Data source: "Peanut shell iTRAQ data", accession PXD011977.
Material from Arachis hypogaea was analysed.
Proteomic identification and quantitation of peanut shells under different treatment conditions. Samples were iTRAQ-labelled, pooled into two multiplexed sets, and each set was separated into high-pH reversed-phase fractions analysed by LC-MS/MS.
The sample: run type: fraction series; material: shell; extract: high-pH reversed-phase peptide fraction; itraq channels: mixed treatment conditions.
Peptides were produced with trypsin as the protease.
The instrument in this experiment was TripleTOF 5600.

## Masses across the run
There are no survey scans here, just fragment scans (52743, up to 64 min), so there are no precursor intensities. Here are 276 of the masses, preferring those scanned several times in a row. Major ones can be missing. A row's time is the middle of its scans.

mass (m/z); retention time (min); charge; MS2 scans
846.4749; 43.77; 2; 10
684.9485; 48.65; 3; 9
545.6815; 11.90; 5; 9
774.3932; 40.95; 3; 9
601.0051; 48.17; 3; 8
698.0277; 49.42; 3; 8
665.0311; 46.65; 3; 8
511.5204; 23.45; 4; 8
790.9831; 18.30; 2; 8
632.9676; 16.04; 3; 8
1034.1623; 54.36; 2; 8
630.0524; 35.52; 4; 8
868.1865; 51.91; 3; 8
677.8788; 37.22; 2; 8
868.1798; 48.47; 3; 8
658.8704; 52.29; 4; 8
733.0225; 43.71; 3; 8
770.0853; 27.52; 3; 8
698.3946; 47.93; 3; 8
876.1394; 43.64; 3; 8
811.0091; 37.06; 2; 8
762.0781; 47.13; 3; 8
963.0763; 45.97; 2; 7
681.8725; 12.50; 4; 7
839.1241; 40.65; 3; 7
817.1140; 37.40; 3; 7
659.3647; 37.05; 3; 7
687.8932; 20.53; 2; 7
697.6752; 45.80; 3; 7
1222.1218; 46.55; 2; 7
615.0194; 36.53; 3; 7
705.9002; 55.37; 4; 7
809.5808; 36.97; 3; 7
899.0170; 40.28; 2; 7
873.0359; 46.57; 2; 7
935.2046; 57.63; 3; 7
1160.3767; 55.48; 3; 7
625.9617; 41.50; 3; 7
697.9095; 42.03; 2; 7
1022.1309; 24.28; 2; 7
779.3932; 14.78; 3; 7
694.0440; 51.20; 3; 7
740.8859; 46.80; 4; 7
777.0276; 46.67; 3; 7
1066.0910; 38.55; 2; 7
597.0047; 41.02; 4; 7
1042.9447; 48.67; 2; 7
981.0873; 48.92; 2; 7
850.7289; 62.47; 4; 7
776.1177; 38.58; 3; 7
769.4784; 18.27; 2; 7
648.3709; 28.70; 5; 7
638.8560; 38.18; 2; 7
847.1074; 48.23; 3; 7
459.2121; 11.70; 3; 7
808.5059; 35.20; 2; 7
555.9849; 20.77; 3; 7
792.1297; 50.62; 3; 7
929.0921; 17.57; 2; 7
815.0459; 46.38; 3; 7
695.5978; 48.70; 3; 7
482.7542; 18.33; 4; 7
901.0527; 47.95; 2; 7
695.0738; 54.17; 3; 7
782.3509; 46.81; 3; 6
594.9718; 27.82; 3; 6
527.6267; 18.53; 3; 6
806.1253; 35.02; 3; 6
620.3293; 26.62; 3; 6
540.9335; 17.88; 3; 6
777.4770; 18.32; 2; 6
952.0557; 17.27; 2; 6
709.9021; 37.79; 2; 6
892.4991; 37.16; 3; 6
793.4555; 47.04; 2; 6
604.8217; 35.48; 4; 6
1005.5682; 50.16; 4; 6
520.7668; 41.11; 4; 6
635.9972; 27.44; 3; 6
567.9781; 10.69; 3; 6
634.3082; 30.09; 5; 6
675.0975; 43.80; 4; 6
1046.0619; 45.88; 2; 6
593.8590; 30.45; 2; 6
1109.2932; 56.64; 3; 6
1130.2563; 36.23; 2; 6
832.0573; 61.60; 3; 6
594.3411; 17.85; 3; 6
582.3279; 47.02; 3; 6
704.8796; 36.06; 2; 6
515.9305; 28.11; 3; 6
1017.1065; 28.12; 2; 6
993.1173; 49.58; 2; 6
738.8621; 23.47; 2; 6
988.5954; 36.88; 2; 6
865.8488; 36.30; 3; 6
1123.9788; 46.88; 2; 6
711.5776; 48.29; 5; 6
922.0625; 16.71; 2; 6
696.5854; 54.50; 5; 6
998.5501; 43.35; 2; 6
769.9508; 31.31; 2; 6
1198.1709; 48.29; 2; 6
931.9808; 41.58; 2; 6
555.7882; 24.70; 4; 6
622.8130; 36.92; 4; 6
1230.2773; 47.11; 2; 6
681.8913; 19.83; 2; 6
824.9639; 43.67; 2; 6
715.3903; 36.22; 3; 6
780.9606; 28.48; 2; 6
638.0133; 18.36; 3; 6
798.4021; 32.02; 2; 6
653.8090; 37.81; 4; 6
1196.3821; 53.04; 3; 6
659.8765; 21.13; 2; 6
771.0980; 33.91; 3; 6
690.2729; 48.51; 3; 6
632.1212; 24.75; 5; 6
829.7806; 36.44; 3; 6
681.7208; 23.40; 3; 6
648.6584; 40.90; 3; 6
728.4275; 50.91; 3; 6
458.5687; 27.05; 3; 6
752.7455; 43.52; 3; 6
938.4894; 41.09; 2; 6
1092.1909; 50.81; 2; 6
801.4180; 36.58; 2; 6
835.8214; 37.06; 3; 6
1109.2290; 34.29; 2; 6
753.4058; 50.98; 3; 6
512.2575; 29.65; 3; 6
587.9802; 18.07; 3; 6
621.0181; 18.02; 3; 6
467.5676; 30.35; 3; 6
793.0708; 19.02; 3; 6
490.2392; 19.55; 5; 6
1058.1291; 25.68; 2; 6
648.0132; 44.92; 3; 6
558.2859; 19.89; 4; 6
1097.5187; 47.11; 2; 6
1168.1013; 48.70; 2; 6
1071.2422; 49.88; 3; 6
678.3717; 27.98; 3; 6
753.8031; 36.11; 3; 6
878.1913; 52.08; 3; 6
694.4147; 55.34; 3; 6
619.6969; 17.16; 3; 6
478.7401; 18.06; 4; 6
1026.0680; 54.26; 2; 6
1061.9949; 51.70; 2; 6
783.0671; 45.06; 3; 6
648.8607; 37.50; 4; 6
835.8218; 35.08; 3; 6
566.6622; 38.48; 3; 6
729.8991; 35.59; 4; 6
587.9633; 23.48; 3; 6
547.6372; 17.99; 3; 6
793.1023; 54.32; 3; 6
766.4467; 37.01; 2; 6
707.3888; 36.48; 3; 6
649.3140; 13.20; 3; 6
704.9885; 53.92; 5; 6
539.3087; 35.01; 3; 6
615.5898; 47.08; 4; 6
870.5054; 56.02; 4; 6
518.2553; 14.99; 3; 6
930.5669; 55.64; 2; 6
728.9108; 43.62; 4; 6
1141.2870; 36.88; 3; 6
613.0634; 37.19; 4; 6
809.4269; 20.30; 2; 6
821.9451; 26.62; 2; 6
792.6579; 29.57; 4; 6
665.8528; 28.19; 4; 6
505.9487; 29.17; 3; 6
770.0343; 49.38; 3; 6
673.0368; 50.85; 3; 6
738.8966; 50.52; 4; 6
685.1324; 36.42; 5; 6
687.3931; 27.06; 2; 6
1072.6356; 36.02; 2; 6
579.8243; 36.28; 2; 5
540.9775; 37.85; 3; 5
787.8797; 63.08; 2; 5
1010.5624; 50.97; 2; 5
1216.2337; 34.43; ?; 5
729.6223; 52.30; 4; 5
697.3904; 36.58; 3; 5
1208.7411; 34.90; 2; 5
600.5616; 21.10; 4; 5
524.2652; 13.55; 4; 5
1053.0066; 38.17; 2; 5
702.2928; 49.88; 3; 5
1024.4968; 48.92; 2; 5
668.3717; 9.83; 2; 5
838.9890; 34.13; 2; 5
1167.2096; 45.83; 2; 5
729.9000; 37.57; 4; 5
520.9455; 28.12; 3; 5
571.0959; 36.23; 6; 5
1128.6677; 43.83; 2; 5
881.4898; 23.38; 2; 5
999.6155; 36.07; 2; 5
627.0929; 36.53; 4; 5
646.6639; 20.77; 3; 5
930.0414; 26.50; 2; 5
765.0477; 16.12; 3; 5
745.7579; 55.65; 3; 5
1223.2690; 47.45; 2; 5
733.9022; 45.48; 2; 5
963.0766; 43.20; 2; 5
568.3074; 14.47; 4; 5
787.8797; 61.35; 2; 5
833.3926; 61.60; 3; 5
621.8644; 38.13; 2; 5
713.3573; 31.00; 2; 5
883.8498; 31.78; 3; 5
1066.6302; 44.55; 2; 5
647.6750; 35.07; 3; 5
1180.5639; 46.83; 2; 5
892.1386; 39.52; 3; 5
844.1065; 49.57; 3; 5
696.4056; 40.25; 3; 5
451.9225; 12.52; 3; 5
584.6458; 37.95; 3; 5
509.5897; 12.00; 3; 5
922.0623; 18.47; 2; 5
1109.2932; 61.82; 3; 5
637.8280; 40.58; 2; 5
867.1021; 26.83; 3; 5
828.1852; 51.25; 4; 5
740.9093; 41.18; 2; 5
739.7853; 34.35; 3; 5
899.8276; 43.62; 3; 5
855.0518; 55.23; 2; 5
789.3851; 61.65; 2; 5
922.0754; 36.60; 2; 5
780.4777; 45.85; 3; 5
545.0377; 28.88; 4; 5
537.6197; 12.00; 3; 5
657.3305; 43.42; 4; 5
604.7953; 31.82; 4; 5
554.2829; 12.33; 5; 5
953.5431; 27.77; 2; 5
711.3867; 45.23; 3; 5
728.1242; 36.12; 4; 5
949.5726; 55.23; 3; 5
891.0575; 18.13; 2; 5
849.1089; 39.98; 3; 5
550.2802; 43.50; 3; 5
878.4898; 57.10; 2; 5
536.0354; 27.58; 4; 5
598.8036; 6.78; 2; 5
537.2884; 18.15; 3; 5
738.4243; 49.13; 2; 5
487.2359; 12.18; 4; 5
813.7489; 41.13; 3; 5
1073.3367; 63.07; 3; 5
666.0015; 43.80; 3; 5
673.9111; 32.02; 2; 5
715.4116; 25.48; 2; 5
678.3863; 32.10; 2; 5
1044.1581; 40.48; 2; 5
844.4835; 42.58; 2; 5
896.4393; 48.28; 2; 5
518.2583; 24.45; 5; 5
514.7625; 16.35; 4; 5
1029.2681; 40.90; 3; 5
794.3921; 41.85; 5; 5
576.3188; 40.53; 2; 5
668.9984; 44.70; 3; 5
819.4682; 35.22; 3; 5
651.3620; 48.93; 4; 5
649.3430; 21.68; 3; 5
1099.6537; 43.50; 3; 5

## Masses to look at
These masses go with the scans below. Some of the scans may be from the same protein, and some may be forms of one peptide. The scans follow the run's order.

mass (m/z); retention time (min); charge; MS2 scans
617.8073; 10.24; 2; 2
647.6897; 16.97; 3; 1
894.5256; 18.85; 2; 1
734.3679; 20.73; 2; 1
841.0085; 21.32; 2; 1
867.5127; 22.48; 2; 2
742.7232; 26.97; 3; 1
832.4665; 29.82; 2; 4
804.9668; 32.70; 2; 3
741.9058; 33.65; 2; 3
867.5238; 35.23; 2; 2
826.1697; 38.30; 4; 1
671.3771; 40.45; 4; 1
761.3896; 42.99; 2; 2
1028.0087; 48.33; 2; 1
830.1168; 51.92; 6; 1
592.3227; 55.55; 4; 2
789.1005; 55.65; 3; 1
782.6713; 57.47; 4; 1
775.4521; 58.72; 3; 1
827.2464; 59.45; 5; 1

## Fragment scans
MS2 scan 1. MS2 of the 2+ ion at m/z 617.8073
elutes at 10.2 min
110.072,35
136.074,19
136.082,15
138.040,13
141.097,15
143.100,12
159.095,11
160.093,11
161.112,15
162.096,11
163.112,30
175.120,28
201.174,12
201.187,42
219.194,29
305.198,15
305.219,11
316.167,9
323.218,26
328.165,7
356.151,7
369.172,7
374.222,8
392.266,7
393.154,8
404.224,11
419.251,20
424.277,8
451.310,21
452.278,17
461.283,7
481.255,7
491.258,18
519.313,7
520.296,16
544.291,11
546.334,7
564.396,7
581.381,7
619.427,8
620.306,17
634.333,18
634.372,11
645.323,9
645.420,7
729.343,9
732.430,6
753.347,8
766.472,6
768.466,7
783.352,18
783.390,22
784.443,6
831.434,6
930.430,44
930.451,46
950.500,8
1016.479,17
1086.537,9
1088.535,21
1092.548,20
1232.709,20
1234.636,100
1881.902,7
Fragment ions: y(1) +R 175.120; y(4) +ASA 404.224; y(5) +S 491.258; y(6) +E 620.306; y(7) +Y 783.352; b(1) +[+304.2054]-F 452.278; b(4) +YES 831.434; y(3)-17 316.167; prec 1234.636; imm. Y 136.074
Leading candidate: [+304.2054]-FYESASAR, probable, 90%
Source protein: TF-B3 domain-containing protein (Ahy_B03g068179, A0A445A8W1)

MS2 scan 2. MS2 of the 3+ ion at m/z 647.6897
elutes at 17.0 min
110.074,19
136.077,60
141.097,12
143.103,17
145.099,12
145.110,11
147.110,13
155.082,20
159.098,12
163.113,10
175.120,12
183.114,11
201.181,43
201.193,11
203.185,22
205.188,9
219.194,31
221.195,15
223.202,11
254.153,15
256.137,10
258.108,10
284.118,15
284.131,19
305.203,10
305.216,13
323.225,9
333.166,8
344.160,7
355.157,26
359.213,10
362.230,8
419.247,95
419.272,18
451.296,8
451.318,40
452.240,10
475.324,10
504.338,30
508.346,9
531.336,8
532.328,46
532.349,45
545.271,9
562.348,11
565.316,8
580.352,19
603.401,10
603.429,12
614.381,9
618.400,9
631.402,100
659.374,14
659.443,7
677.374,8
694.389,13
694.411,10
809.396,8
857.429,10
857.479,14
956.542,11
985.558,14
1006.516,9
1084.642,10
Fragment ions: y(1) +K[+304.2054] 451.318; y(2) +E 580.352; y(3) +N 694.411; y(4) +Y 857.479; y(5) +V 956.542; b(1) +[+304.2054]-N 419.247; b(2) +L 532.349; b(3) +V 631.402; b(7) 985.558; b(8) +V 1084.642; y(2)-18 562.348; y(3)-17 677.374; b(3)-17 614.381; a(2) 504.338; a(3) 603.401; int(PG) 155.082; int(VPG) 254.153; int(GEA) 258.108; imm. Y 136.077; cleaved tag 305.216
Leading candidate: [+304.2054]-NLVPGEAVYNEK[+304.2054], secure, 99%
Source protein: Mediator of RNA polymerase II transcription subunit 36a (Ahy_A05g021934, A0A445CYZ8)

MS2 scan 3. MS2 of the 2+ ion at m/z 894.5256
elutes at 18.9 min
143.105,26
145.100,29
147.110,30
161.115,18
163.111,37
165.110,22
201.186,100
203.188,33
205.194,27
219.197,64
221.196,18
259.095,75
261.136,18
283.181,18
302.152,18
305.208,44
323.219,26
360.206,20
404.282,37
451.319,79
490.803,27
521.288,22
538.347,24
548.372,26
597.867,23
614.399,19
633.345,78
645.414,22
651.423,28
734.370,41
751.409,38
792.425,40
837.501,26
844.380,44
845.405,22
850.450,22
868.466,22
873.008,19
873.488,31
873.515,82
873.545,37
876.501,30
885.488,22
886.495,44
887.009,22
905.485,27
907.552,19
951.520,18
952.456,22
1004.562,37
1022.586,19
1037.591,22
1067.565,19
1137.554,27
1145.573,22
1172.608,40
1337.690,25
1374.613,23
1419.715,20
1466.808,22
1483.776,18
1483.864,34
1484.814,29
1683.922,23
Fragment ions: y(1) +K[+304.2054] 451.319; y(2) +S 538.347; y(3) +I 651.423; y(5) +AD 837.501; b(2) +[+304.2054]-SE 521.288; b(4) +VM 751.409; b(5) +V 850.450; b(6) +T 951.520; b(8) +AD 1137.554; b(10) +IS 1337.690; prec-18^2+ 885.488
Leading candidate: [+304.2054]-SEVMVTADISK[+304.2054], secure, 99%
Source protein: Uncharacterized protein (Ahy_A07g035610, A0A445CE79)

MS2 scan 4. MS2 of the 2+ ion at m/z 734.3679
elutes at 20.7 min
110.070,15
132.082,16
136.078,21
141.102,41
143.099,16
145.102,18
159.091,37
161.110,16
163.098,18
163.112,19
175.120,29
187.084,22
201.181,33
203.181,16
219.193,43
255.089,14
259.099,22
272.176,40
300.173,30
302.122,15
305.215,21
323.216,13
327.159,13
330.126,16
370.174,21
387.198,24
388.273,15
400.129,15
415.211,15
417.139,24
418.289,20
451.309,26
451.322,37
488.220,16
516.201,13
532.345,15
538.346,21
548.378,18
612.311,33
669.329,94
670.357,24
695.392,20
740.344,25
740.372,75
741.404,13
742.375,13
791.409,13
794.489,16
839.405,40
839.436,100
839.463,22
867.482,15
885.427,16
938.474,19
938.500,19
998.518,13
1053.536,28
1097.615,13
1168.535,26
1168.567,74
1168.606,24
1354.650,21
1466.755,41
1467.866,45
Fragment ions: y(1) +R 175.120; y(3) +PD 387.198; y(5) +PQ 612.311; y(6) +G 669.329; y(7) +A 740.372; y(8) +V 839.436; y(9) +V 938.500; y(10) +D 1053.536; y(11) +D 1168.567; y(12) +W 1354.650; b(2) +LW 300.173; y(3)-17 370.174; a(2) 272.176; int(WDD) 417.139; imm. W 159.091
Leading candidate: LWDDVVAGPQPDR, secure, 99%
Source protein: Auxin-repressed protein (Ahy_A03g011537, A0A445DR17)

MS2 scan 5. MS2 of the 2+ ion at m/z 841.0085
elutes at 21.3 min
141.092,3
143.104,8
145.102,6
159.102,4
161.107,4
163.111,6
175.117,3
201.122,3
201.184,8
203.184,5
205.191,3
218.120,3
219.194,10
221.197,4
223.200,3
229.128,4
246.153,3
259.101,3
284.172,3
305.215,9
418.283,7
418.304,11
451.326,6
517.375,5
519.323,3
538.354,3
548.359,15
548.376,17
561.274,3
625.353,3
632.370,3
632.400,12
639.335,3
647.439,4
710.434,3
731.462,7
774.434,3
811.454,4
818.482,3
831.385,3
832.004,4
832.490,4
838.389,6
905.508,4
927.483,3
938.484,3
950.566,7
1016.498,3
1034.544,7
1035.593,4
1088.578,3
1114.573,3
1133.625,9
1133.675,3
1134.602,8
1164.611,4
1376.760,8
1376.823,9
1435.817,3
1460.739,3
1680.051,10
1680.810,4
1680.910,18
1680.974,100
Fragment ions: y(1) +K[+304.2054] 451.326; y(2) +P 548.376; y(3) +V 647.439; y(6) +SSE 950.566; y(9)^2+ +VDV 632.370; b(1) +[+304.2054]-L 418.304; b(2) +V 517.375; b(3) +D 632.400; b(4) +V 731.462; b(5) +S 818.482; b(6) +S 905.508; b(8) +EV 1133.625; prec-18^2+ 832.004; prec-17^2+ 832.490; cleaved tag 305.215
Leading candidate: [+304.2054]-LVDVSSEVPK[+304.2054], secure, 99%
Source protein: SAM-dependent MTase RsmB/NOP-type domain-containing protein (Ahy_A03g010620, A0A445DMY2)

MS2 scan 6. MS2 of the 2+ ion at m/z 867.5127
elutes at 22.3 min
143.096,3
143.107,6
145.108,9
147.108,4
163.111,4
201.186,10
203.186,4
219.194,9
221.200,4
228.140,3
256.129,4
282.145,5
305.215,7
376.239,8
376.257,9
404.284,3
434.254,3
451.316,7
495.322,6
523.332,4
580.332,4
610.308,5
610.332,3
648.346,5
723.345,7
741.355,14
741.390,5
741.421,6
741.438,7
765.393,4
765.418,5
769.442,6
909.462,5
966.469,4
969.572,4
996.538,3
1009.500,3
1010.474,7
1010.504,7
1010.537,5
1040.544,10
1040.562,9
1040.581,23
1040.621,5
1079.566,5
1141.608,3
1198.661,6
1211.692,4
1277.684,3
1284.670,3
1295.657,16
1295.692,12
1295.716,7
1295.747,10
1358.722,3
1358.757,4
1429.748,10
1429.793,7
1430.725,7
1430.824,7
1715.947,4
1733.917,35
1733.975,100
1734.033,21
Fragment ions: y(1) +K[+304.2054] 451.316; y(4) +NFG 769.442; y(6) +SL 969.572; y(9) +GGQ 1211.692; y(10) +F 1358.722; b(1) +[+304.2054]-A 376.257; b(3) +FG 580.332; b(5) +GQ 765.418; b(8) +SLN 1079.566; a(2) 495.322; prec 1733.975
Leading candidate: [+304.2054]-AFGGQSLNFGK[+304.2054], probable, 90%
Source protein: Succinate dehydrogenase [ubiquinone] flavoprotein subunit, mitochondrial (Ahy_Scaffold1g106774, A0A444WS55)

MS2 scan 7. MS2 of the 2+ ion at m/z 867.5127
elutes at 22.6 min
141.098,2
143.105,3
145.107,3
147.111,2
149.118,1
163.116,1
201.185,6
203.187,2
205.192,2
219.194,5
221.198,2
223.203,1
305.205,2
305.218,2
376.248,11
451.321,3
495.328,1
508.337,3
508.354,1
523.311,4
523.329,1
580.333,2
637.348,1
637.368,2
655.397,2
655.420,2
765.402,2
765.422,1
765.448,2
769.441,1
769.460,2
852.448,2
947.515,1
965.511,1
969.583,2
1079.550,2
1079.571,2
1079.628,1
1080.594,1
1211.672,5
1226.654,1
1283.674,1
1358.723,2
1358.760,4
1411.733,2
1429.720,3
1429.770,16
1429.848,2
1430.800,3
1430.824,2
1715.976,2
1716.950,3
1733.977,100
Same precursor as scan 6 and at about the same time. Shared peaks include scan 6's b(3), b(5), b(8), y(1), y(4), y(6), y(9) and y(10).
Fragment ions: y(1) +K[+304.2054] 451.321; y(2) +G 508.337; y(3) +F 655.397; y(4) +N 769.460; y(6) +SL 969.583; y(9) +GGQ 1211.672; y(10) +F 1358.723; b(1) +[+304.2054]-A 376.248; b(2) +F 523.311; b(3) +G 580.333; b(4) +G 637.368; b(5) +Q 765.422; b(6) +S 852.448; b(8) +LN 1079.571; b(9) +F 1226.654; b(10) +G 1283.674; y(7)-18 1079.628; y(7)-17 1080.594; b(7)-18 947.515; a(2) 495.328; prec 1733.977
Leading candidate: [+304.2054]-AFGGQSLNFGK[+304.2054], secure, 99%
Source protein: Succinate dehydrogenase [ubiquinone] flavoprotein subunit, mitochondrial (Ahy_Scaffold1g106774, A0A444WS55)

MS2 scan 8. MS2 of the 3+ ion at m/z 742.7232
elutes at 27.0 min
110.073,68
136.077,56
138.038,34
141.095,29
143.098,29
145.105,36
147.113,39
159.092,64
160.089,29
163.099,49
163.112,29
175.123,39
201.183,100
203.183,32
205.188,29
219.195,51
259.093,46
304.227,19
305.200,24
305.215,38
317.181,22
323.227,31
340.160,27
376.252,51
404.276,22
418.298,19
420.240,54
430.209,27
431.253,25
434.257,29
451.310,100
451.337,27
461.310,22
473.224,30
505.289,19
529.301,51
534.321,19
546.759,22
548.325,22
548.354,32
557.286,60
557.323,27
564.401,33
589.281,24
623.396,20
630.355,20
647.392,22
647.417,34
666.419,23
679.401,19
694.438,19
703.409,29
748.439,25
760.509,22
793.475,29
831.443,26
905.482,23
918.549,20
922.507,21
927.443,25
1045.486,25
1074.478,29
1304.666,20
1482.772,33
Fragment ions: y(1) +K[+304.2054] 451.310; y(2) +L 564.401; y(4) +ND 793.475; y(5) +E 922.507; b(1) +[+304.2054]-D 420.240; b(5)^2+ 473.224; b(6)^2+ +F 546.759; b(8) +IV 1304.666; y(5)-17 905.482; b(5)-18 927.443; b(6)-18 1074.478; a(2) 529.301; imm. H 110.073; imm. W 159.092; cleaved tag 305.215
Leading candidate: [+304.2054]-DHWN[+0.9840]SFIVENDLK[+304.2054], probable, 95%
Source protein: Uncharacterized protein (Ahy_A07g035610, A0A445CE79)

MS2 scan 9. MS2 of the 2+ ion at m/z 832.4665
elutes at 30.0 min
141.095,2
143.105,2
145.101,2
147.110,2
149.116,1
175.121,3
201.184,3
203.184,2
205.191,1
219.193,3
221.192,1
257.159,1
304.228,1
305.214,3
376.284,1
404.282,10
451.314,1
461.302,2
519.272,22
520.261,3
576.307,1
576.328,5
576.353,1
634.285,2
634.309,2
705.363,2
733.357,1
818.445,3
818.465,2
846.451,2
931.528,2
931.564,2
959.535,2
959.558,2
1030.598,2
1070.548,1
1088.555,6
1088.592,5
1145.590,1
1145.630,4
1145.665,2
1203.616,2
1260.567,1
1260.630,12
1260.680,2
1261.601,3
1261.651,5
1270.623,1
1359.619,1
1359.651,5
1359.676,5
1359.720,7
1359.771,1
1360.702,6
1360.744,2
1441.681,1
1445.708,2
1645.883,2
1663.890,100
Fragment ions: y(1) +R 175.121; y(5) 519.272; y(6) +D 634.309; y(7) +V 733.357; y(8) +L 846.451; y(9) +L 959.535; y(10) +E 1088.592; y(11) +D 1203.616; y(12) +G 1260.630; b(1) +[+304.2054]-V 404.282; b(2) +G 461.302; b(3) +D 576.328; b(4) +E 705.363; b(5) +L 818.465; b(6) +L 931.528; b(7) +V 1030.598; b(8) +D 1145.630; y(2)-17 257.159; y(10)-18 1070.548; a(1) 376.284; prec 1663.890; cleaved tag 305.214
Leading candidate: [+304.2054]-VGDELLVDGGMVR, secure, 99%
Source protein: Pyruvate kinase (Ahy_A02g005459, A0A445E6P7)

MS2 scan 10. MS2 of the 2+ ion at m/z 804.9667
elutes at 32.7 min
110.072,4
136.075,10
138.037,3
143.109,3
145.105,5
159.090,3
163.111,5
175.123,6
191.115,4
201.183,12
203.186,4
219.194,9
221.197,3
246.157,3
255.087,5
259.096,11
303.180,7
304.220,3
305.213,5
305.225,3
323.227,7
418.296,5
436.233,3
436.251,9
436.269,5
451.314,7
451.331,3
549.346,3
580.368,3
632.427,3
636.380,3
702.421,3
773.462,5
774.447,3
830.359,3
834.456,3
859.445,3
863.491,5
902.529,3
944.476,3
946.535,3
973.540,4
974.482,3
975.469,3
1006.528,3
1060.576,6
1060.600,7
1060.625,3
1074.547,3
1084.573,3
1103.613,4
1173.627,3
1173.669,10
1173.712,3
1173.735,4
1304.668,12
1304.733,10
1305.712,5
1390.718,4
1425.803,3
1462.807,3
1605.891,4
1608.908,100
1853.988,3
Fragment ions: y(2) +AR 246.157; y(6) 702.421; y(7) +A 773.462; y(9) +AE 973.540; y(10) +S 1060.576; y(11) +I 1173.669; b(1) +[+304.2054]-M 436.251; b(2) +I 549.346; b(3) +S 636.380; b(8) 1103.613; prec 1608.908; cleaved tag 305.213
Leading candidate: [+304.2054]-MISAEAPVIFAR, probable, 90%
Source protein: Nuclear transcription factor Y subunit (Ahy_B09g096602, A0A444XLJ4)

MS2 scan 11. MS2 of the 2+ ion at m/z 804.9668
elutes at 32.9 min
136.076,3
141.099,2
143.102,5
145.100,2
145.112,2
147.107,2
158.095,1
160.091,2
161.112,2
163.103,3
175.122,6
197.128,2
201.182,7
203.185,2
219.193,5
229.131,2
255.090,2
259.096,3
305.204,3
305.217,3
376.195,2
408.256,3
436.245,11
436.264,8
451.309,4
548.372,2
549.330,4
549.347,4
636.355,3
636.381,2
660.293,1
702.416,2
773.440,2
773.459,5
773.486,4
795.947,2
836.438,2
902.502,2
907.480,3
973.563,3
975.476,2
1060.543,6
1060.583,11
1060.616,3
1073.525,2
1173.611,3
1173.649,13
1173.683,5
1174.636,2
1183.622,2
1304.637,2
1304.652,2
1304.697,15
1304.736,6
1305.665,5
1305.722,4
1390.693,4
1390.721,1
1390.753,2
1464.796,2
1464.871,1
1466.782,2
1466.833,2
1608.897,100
The same precursor as scan 10 and at about the same time. The peaks in common include that scan's b(1), b(3), y(6), y(7), y(10) and y(11).
Fragment ions: y(1) +R 175.122; y(6) 702.416; y(7) +A 773.459; y(8) +E 902.502; y(9) +A 973.563; y(10) +S 1060.583; y(11) +I 1173.649; b(1) +[+304.2054]-M 436.245; b(2) +I 549.330; b(3) +S 636.381; b(5) +AE 836.438; b(6) +A 907.480; y(1)-17 158.095; y(2)-17 229.131; y(3)-17 376.195; a(1) 408.256; prec-18^2+ 795.947; prec 1608.897
Leading candidate: [+304.2054]-MISAEAPVIFAR, secure, 99%
Source protein: Nuclear transcription factor Y subunit (Ahy_B09g096602, A0A444XLJ4)

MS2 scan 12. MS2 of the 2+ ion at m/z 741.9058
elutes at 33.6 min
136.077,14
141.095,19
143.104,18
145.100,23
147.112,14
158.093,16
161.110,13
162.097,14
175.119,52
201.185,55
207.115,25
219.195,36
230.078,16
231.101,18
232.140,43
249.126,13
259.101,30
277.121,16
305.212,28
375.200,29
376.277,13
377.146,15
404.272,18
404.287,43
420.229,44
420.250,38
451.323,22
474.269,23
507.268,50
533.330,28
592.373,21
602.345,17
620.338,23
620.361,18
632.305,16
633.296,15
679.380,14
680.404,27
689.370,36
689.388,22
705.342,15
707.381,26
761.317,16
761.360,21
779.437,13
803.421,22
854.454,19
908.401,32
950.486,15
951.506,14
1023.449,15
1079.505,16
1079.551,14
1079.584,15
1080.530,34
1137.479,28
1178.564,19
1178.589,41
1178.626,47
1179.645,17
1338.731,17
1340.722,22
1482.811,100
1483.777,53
Fragment ions: y(1) +R 175.119; y(2) +G 232.140; y(4) +IE 474.269; y(7) +VTE 803.421; y(8) +F 950.486; y(9) +E 1079.551; b(1) +[+304.2054]-V 404.287; b(2) +E 533.330; b(3) +F 680.404; y(1)-17 158.093; prec 1482.811; cleaved tag 305.212
Leading candidate: [+304.2054]-VEFVTEIEGR, secure, 99%
Source protein: Ferredoxin thioredoxin reductase alpha chain domain-containing protein (Ahy_B05g074410, A0A444YYT2)

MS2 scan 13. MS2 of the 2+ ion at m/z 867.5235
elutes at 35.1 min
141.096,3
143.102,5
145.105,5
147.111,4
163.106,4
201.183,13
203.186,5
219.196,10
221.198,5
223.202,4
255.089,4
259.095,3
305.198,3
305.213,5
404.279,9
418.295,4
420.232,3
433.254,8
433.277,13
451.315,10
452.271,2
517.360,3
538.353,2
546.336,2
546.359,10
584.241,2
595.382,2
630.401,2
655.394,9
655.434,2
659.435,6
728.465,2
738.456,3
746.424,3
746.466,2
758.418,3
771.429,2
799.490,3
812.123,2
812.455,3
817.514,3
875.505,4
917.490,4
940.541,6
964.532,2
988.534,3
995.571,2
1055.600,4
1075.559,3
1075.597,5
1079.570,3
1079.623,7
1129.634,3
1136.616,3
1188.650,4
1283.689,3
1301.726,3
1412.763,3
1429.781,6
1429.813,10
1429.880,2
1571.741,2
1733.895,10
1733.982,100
Fragment ions: y(1) +K[+304.2054] 451.315; y(3) +GF 655.394; y(5) +FD 917.490; y(6) +A 988.534; y(7) +S 1075.559; y(8) +I 1188.650; y(9) +L 1301.726; b(1) +[+304.2054]-Q 433.277; b(2) +L 546.359; b(3) +I 659.435; b(4) +S 746.466; b(5) +A 817.514; b(8) +FDG 1136.616; b(9) +F 1283.689; b(4)-18 728.465; b(5)-18 799.490; prec 1733.982; cleaved tag 305.213
Leading candidate: [+304.2054]-QLISAFDGFK[+304.2054], secure, 99%
Source protein: Protein kinase domain-containing protein (Ahy_A07g034302, A0A445CBV1)

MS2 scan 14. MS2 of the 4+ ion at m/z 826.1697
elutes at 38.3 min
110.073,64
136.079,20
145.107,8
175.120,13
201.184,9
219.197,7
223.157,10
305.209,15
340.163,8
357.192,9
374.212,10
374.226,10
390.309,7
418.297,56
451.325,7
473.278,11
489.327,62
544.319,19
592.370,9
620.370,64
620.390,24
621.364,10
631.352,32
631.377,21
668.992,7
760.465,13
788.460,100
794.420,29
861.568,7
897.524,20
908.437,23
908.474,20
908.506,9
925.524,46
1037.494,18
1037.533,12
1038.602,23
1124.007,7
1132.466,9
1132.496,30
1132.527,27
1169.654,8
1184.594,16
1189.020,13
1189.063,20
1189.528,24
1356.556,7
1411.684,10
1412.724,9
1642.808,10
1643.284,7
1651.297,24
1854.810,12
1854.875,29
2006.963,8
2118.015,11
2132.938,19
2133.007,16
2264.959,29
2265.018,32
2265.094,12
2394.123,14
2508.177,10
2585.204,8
Fragment ions: y(1) +R 175.120; y(3) +AQ 374.212; y(4) +V 473.278; y(5) +A 544.319; y(6) +S 631.352; y(7) +Y 794.420; y(8) +N 908.474; y(9) +E 1037.494; y(12) +NLF 1411.684; y(16) 1854.875; y(18) +YD 2132.938; y(19)^2+ +M 1132.496; y(20)^2+ +L 1189.063; y(22) +AH 2585.204; b(1) +[+304.2054]-I 418.297; b(2) +A 489.327; b(3) +M 620.370; b(5) +PA 788.460; b(6) +H 925.524; b(7) +L 1038.602; b(8) +M 1169.654; b(15)^3+ 668.992; b(16) +L 2118.015; b(17) +F 2265.094; b(18) +E 2394.123; b(19) +N 2508.177; y(3)-17 357.192; y(19)-17^2+ 1124.007; a(1) 390.309; a(3) 592.370; a(5) 760.465; a(6) 897.524; prec^2+ 1651.297; imm. H 110.073; cleaved tag 305.209
Leading candidate: [+304.2054]-IAMPAHLMYDGRDDNLFENYSAVAQR, secure, 99%
Source protein: Acyl-[acyl-carrier-protein] desaturase (Q9SW87)

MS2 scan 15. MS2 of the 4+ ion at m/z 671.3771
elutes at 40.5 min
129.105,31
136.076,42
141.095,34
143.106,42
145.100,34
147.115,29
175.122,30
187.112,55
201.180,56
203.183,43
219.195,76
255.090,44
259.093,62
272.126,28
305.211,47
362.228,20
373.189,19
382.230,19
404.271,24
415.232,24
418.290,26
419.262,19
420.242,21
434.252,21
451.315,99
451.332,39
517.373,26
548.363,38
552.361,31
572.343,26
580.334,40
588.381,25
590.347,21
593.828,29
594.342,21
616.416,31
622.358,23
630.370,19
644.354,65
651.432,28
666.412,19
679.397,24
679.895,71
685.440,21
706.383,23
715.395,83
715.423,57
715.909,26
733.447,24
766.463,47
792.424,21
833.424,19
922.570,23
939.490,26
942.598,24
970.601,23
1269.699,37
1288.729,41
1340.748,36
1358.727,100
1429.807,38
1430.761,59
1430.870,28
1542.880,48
Fragment ions: y(1) +K[+304.2054] 451.315; y(2) +T 552.361; y(3) +V 651.432; y(4) +D 766.463; y(6) +GV 922.570; b(1) +[+304.2054]-E 434.252; b(2) +R 590.347; b(6) 970.601; b(9)^2+ +SET 644.354; b(10)^2+ +A 679.895; b(11) +A 1429.807; b(11)^2+ 715.395; b(12) +I 1542.880; b(2)-18 572.343; b(3)-18 685.440; b(9)-18 1269.699; b(10)-18 1340.748; b(11)-18^2+ 706.383; a(6) 942.598; cleaved tag 305.211
Leading candidate: [+304.2054]-ERLPGISETAAIFAGVDVTK[+304.2054], secure, 99%
Source protein: Succinate dehydrogenase [ubiquinone] flavoprotein subunit, mitochondrial (Ahy_Scaffold1g106774, A0A444WS55)

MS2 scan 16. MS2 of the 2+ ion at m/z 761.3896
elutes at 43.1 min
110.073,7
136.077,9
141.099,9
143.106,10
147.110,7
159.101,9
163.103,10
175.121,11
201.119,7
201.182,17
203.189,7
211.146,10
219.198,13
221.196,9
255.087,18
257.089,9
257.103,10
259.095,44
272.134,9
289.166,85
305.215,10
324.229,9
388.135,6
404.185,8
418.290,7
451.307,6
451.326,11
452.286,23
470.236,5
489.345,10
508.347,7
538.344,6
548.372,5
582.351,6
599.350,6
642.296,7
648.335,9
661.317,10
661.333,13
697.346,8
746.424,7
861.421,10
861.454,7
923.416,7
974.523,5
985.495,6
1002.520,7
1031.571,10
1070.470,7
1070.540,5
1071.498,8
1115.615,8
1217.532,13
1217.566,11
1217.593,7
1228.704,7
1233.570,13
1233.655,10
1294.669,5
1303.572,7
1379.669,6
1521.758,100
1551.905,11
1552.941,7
Fragment ions: y(1) +R 175.121; y(2) +N 289.166; y(3) +N[+0.9840] 404.185; y(6) +LGS 661.333; y(8) +FD 923.416; y(9) +F 1070.470; b(1) +[+304.2054]-F 452.286; b(2) +F 599.350; b(3) +F 746.424; b(4) +D 861.454; b(5) +L 974.523; b(6) +G 1031.571; y(2)-17 272.134; cleaved tag 305.215
Leading candidate: [+304.2054]-FFFDLGSN[+0.9840]NR, secure, 99%
Source protein: Transcription factor Pur-alpha 1 (Ahy_A04g020325, A0A444ZHK3)

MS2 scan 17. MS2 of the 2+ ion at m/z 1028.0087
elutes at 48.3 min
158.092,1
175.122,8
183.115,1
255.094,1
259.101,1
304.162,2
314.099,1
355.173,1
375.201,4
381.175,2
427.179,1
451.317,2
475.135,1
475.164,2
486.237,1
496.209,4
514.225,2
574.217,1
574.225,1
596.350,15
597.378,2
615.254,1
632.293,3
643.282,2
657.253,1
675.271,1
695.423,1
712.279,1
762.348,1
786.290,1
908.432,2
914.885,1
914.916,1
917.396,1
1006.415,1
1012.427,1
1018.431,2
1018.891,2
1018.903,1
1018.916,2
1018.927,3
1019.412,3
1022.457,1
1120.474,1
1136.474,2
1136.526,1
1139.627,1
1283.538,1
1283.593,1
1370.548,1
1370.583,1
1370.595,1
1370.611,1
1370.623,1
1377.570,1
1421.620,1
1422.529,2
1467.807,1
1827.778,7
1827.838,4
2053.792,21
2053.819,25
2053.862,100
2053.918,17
Fragment ions: y(1) +R 175.122; y(5) 596.350; y(6) +V 695.423; b(5) 574.217; b(6) +T 675.271; b(8) +EI 917.396; y(1)-17 158.092; b(6)-18 657.253; b(7)-18 786.290
Leading candidate: [+42.0106]-MEDGVTEIDQSLVPPLNR, probable, 90%
Source protein: Uncharacterized protein (Ahy_A04g019045, A0A445DF62)

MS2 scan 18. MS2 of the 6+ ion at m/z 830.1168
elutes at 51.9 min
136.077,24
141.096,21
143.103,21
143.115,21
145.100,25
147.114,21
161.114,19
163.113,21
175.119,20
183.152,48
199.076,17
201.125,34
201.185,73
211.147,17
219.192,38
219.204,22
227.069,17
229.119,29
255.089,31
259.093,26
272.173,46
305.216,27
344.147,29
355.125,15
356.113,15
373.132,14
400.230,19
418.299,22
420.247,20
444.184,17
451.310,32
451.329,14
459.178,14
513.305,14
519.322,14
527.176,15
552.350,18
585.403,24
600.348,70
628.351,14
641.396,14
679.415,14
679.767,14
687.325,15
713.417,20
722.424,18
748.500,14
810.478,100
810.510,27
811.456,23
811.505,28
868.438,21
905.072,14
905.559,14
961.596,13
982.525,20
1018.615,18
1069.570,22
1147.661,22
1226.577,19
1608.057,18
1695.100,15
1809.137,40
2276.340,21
Fragment ions: y(1) +R 175.119; y(2) +P 272.173; y(3) +Q 400.230; y(4) +L 513.305; y(5) +S 600.348; y(6) +I 713.417; y(7) +P 810.478; y(9) +GD 982.525; y(11) +DE 1226.577; b(2)^2+ +[+304.2054]-K[+304.2054]K[+304.2054] 585.403; b(6) 1608.057; b(7) +S 1695.100; b(8) +N 1809.137; b(8)^2+ 905.072; b(9)^2+ +L 961.596; b(9)^3+ 641.396; b(10)^2+ +N 1018.615; b(10)^3+ 679.415; b(11)^3+ +E 722.424; b(12)^2+ +E 1147.661; b(12)-18 2276.340; int(NEE-18) 355.125; int(NEE) 373.132
Leading candidate: [+304.2054]-K[+304.2054]K[+304.2054]PVEISNLNEEVGDAVEDLDDVAEQDEGDPISLQPR, probable, 90%
Source protein: Eukaryotic translation initiation factor 2 subunit beta (Ahy_B01g051586, A0A445AMK2)

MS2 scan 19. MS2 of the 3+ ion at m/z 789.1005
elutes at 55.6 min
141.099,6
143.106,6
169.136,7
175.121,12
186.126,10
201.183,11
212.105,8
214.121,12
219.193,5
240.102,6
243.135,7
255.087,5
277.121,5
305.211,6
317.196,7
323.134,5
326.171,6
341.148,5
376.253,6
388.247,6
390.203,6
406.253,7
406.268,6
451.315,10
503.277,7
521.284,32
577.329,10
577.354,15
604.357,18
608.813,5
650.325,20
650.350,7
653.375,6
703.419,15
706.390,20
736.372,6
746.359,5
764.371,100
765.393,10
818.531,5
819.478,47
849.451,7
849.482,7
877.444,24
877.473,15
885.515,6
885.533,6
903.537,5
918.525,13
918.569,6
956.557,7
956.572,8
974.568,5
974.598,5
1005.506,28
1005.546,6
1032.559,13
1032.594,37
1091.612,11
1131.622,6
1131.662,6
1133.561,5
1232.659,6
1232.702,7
Fragment ions: y(1) +R 175.121; y(3) +AA 317.196; y(5) +FL 577.354; y(6) +E 706.390; y(7) +I 819.478; y(8) +V 918.525; y(9) +N 1032.594; y(10) +V 1131.662; y(11) +T 1232.702; b(1) +[+304.2054]-T 406.253; b(2) +D 521.284; b(3) +E 650.325; b(4) +N 764.371; b(5) +I 877.444; b(6) +Q 1005.506; b(7) +Q 1133.561; y(15)-18^2+ 849.482; b(2)-18 503.277; b(4)-18 746.359; int(VN) 214.121; int(IE) 243.135; int(IEF) 390.203; cleaved tag 305.211
Leading candidate: [+304.2054]-TDENIQQTVNVIEFLAAR, secure, 99%
Source protein: Uncharacterized protein (Ahy_A07g035610, A0A445CE79)

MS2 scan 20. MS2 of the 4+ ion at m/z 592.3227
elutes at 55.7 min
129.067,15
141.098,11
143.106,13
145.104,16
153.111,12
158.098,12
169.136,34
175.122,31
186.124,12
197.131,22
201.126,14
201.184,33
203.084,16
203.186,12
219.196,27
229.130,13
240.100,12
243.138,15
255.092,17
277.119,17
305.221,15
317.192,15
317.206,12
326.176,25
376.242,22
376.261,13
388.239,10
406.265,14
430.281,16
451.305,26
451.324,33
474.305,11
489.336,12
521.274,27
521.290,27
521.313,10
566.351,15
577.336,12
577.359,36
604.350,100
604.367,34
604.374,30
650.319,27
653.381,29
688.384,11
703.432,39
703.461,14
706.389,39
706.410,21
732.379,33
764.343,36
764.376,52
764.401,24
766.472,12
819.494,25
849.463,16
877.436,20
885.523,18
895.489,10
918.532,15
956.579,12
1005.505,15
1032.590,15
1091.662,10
Fragment ions: y(1) +R 175.122; y(3) +AA 317.192; y(4) +L 430.281; y(5) +F 577.336; y(6) +E 706.389; y(8) +VI 918.532; y(9) +N 1032.590; b(1) +[+304.2054]-T 406.265; b(2) +D 521.290; b(3) +E 650.319; b(4) +N 764.376; b(6) +IQ 1005.505; y(2)-17 229.130; y(6)-18 688.384; y(15)-18^2+ 849.463
Leading candidate: [+304.2054]-TDENIQQTVNVIEFLAAR with an M+1 precursor, probable, 90% or [+304.2054]-TDENIQQ[+0.9840]TVNVIEFLAAR, outside chance, 5%
Source protein: Uncharacterized protein (Ahy_A07g035610, A0A445CE79)

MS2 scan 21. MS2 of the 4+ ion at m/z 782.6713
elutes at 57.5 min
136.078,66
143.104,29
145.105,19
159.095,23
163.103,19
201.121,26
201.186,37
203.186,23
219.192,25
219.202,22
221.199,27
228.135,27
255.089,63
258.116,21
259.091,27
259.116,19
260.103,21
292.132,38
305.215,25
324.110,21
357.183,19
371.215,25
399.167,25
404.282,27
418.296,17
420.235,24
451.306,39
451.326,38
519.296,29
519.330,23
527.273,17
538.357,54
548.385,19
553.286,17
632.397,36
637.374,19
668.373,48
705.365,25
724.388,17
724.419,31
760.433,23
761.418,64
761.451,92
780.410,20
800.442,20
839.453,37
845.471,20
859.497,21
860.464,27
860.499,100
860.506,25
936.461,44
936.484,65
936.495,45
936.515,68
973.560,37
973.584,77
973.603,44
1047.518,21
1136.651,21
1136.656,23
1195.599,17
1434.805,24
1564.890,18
Fragment ions: y(1) +K[+304.2054] 451.326; y(2) +S 538.357; y(4) +GE 724.419; y(5) +D 839.453; y(6) +P 936.495; y(8) +MQ 1195.599; b(1) +[+304.2054]-V 404.282; b(3) +DL 632.397; b(5) +EV 860.506; b(6) +L 973.584; b(7) +Y 1136.651; b(10) +QAV 1434.805; y(7)-17 1047.518; imm. Y 136.078; cleaved tag 305.215
Leading candidate: [+304.2054]-VDLEVLYQAVQELQMQPDGESK[+304.2054], secure, 99%
Source protein: NHL repeat-containing protein 2 (Ahy_B09g097458, A0A444XP85)

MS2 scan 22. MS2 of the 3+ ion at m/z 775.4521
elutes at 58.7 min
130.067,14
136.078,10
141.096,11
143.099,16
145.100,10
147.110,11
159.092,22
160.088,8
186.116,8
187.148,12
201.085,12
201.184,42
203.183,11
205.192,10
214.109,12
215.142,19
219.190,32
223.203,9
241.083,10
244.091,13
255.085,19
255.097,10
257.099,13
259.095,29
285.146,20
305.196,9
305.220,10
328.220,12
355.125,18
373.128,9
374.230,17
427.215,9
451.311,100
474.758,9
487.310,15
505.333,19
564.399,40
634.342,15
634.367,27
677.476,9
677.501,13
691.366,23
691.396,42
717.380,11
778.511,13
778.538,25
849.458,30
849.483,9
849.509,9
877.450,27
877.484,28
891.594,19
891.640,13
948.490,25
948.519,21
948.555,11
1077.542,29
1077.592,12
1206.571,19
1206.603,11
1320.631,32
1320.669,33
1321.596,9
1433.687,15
Fragment ions: y(1) +K[+304.2054] 451.311; y(2) +L 564.399; y(3) +L 677.476; y(4) +T 778.538; b(2) +[+304.2054]-SL 505.333; b(3) +E 634.367; b(4) +G 691.396; b(5) +W 877.484; b(6) +A 948.519; b(7) +E 1077.542; b(8) +E 1206.603; b(9) +N 1320.631; b(2)-18 487.310; a(5) 849.483; int(ILT) 328.220; imm. W 159.092
Leading candidate: [+304.2054]-SLEGWAEENILTLLK[+304.2054], secure, 99%
Source protein: Acyl-[acyl-carrier-protein] desaturase (Q9SW87)

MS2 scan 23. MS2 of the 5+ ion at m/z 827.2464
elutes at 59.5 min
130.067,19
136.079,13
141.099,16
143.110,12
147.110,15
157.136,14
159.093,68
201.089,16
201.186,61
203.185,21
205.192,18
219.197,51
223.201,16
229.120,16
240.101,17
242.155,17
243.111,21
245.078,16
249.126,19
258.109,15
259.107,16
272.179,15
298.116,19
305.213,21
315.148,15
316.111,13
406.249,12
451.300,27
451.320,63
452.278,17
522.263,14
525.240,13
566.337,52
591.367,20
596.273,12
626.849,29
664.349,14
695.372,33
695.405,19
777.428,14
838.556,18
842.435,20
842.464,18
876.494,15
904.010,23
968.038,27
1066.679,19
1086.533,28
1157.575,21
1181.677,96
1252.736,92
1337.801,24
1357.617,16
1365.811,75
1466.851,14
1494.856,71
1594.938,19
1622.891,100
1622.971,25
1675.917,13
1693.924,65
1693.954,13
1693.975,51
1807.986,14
Fragment ions: y(1) +K[+304.2054] 451.320; y(2) +D 566.337; y(4) +FE 842.464; y(6) +DE 1086.533; y(7) +A 1157.575; y(9) +AE 1357.617; b(2) +[+304.2054]-TK[+304.2054] 838.556; b(4) +ID 1066.679; b(5) +D 1181.677; b(6) +A 1252.736; b(7) +I 1365.811; b(8) +E 1494.856; b(9) +Q 1622.891; b(10) +A 1693.954; b(11)^2+ +I 904.010; b(12)^2+ +Q 968.038; b(10)-18 1675.917; a(8) 1466.851; int(DE) 245.078; int(EQ) 258.109; int(EAD) 316.111; imm. W 159.093; cleaved tag 305.213
Leading candidate: [+304.2054]-TK[+304.2054]IDDAIEQAIQWLDANQLAEADEFEDK[+304.2054], secure, 99%
Source protein: Heat shock cognate 70 kDa protein (Ahy_A04g017187, A0A445DA98)

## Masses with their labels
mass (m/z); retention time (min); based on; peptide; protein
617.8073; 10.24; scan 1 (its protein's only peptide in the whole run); [+304.2054]-FYESASAR; TF-B3 domain-containing protein (A0A445A8W1) (rests on one peptide)
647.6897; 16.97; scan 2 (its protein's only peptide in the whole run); [+304.2054]-NLVPGEAVYNEK[+304.2054]; Mediator of RNA polymerase II transcription subunit 36a (A0A445CYZ8) (rests on one peptide)
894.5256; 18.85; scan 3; [+304.2054]-SEVMVTADISK[+304.2054]; Uncharacterized protein (A0A445CE79)
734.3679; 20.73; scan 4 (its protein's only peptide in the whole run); LWDDVVAGPQPDR; Auxin-repressed protein (A0A445DR17) (rests on one peptide)
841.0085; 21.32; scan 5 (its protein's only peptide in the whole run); [+304.2054]-LVDVSSEVPK[+304.2054]; SAM-dependent MTase RsmB/NOP-type domain-containing protein (A0A445DMY2) (rests on one peptide)
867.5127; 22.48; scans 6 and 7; [+304.2054]-AFGGQSLNFGK[+304.2054]; Succinate dehydrogenase [ubiquinone] flavoprotein subunit, mitochondrial (A0A444WS55)
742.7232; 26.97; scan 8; [+304.2054]-DHWN[+0.9840]SFIVENDLK[+304.2054]; Uncharacterized protein (A0A445CE79)
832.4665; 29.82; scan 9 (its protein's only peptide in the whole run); [+304.2054]-VGDELLVDGGMVR; Pyruvate kinase (A0A445E6P7) (rests on one peptide)
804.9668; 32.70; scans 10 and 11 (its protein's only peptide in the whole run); [+304.2054]-MISAEAPVIFAR; Nuclear transcription factor Y subunit (A0A444XLJ4) (rests on one peptide)
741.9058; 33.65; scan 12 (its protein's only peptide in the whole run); [+304.2054]-VEFVTEIEGR; Ferredoxin thioredoxin reductase alpha chain domain-containing protein (A0A444YYT2) (rests on one peptide)
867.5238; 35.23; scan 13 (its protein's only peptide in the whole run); [+304.2054]-QLISAFDGFK[+304.2054]; Protein kinase domain-containing protein (A0A445CBV1) (rests on one peptide)
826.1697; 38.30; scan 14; [+304.2054]-IAMPAHLMYDGRDDNLFENYSAVAQR; Acyl-[acyl-carrier-protein] desaturase (Q9SW87)
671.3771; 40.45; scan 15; [+304.2054]-ERLPGISETAAIFAGVDVTK[+304.2054]; Succinate dehydrogenase [ubiquinone] flavoprotein subunit, mitochondrial (A0A444WS55)
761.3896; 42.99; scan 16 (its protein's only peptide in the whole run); [+304.2054]-FFFDLGSN[+0.9840]NR; Transcription factor Pur-alpha 1 (A0A444ZHK3) (rests on one peptide)
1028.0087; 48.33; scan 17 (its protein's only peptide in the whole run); [+42.0106]-MEDGVTEIDQSLVPPLNR; Uncharacterized protein (A0A445DF62) (rests on one peptide)
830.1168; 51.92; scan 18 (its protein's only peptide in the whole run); [+304.2054]-K[+304.2054]K[+304.2054]PVEISNLNEEVGDAVEDLDDVAEQDEGDPISLQPR; Eukaryotic translation initiation factor 2 subunit beta (A0A445AMK2) (rests on one peptide)
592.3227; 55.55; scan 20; [+304.2054]-TDENIQQTVNVIEFLAAR with an M+1 precursor; Uncharacterized protein (A0A445CE79)
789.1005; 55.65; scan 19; [+304.2054]-TDENIQQTVNVIEFLAAR; Uncharacterized protein (A0A445CE79)
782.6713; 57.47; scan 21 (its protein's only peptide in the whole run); [+304.2054]-VDLEVLYQAVQELQMQPDGESK[+304.2054]; NHL repeat-containing protein 2 (A0A444XP85) (rests on one peptide)
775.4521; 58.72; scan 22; [+304.2054]-SLEGWAEENILTLLK[+304.2054]; Acyl-[acyl-carrier-protein] desaturase (Q9SW87)
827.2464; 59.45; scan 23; [+304.2054]-TK[+304.2054]IDDAIEQAIQWLDANQLAEADEFEDK[+304.2054]; Heat shock cognate 70 kDa protein (A0A445DA98)

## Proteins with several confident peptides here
- Scans 3, 8, 19 and 20: 3 peptides of Uncharacterized protein (Ahy_A07g035610, A0A445CE79). These scans cover residues 169-179, 220-232 and 311-328 of its 505 residues.
- Scans 6, 7 and 15: 2 peptides of Succinate dehydrogenase [ubiquinone] flavoprotein subunit, mitochondrial (Ahy_Scaffold1g106774, A0A444WS55). These scans cover residues 157-167 and 364-383 of its 634 residues.
- Scans 14 and 22: 2 peptides of Acyl-[acyl-carrier-protein] desaturase (Q9SW87). These scans cover residues 85-99 and 306-331 of its 409 residues.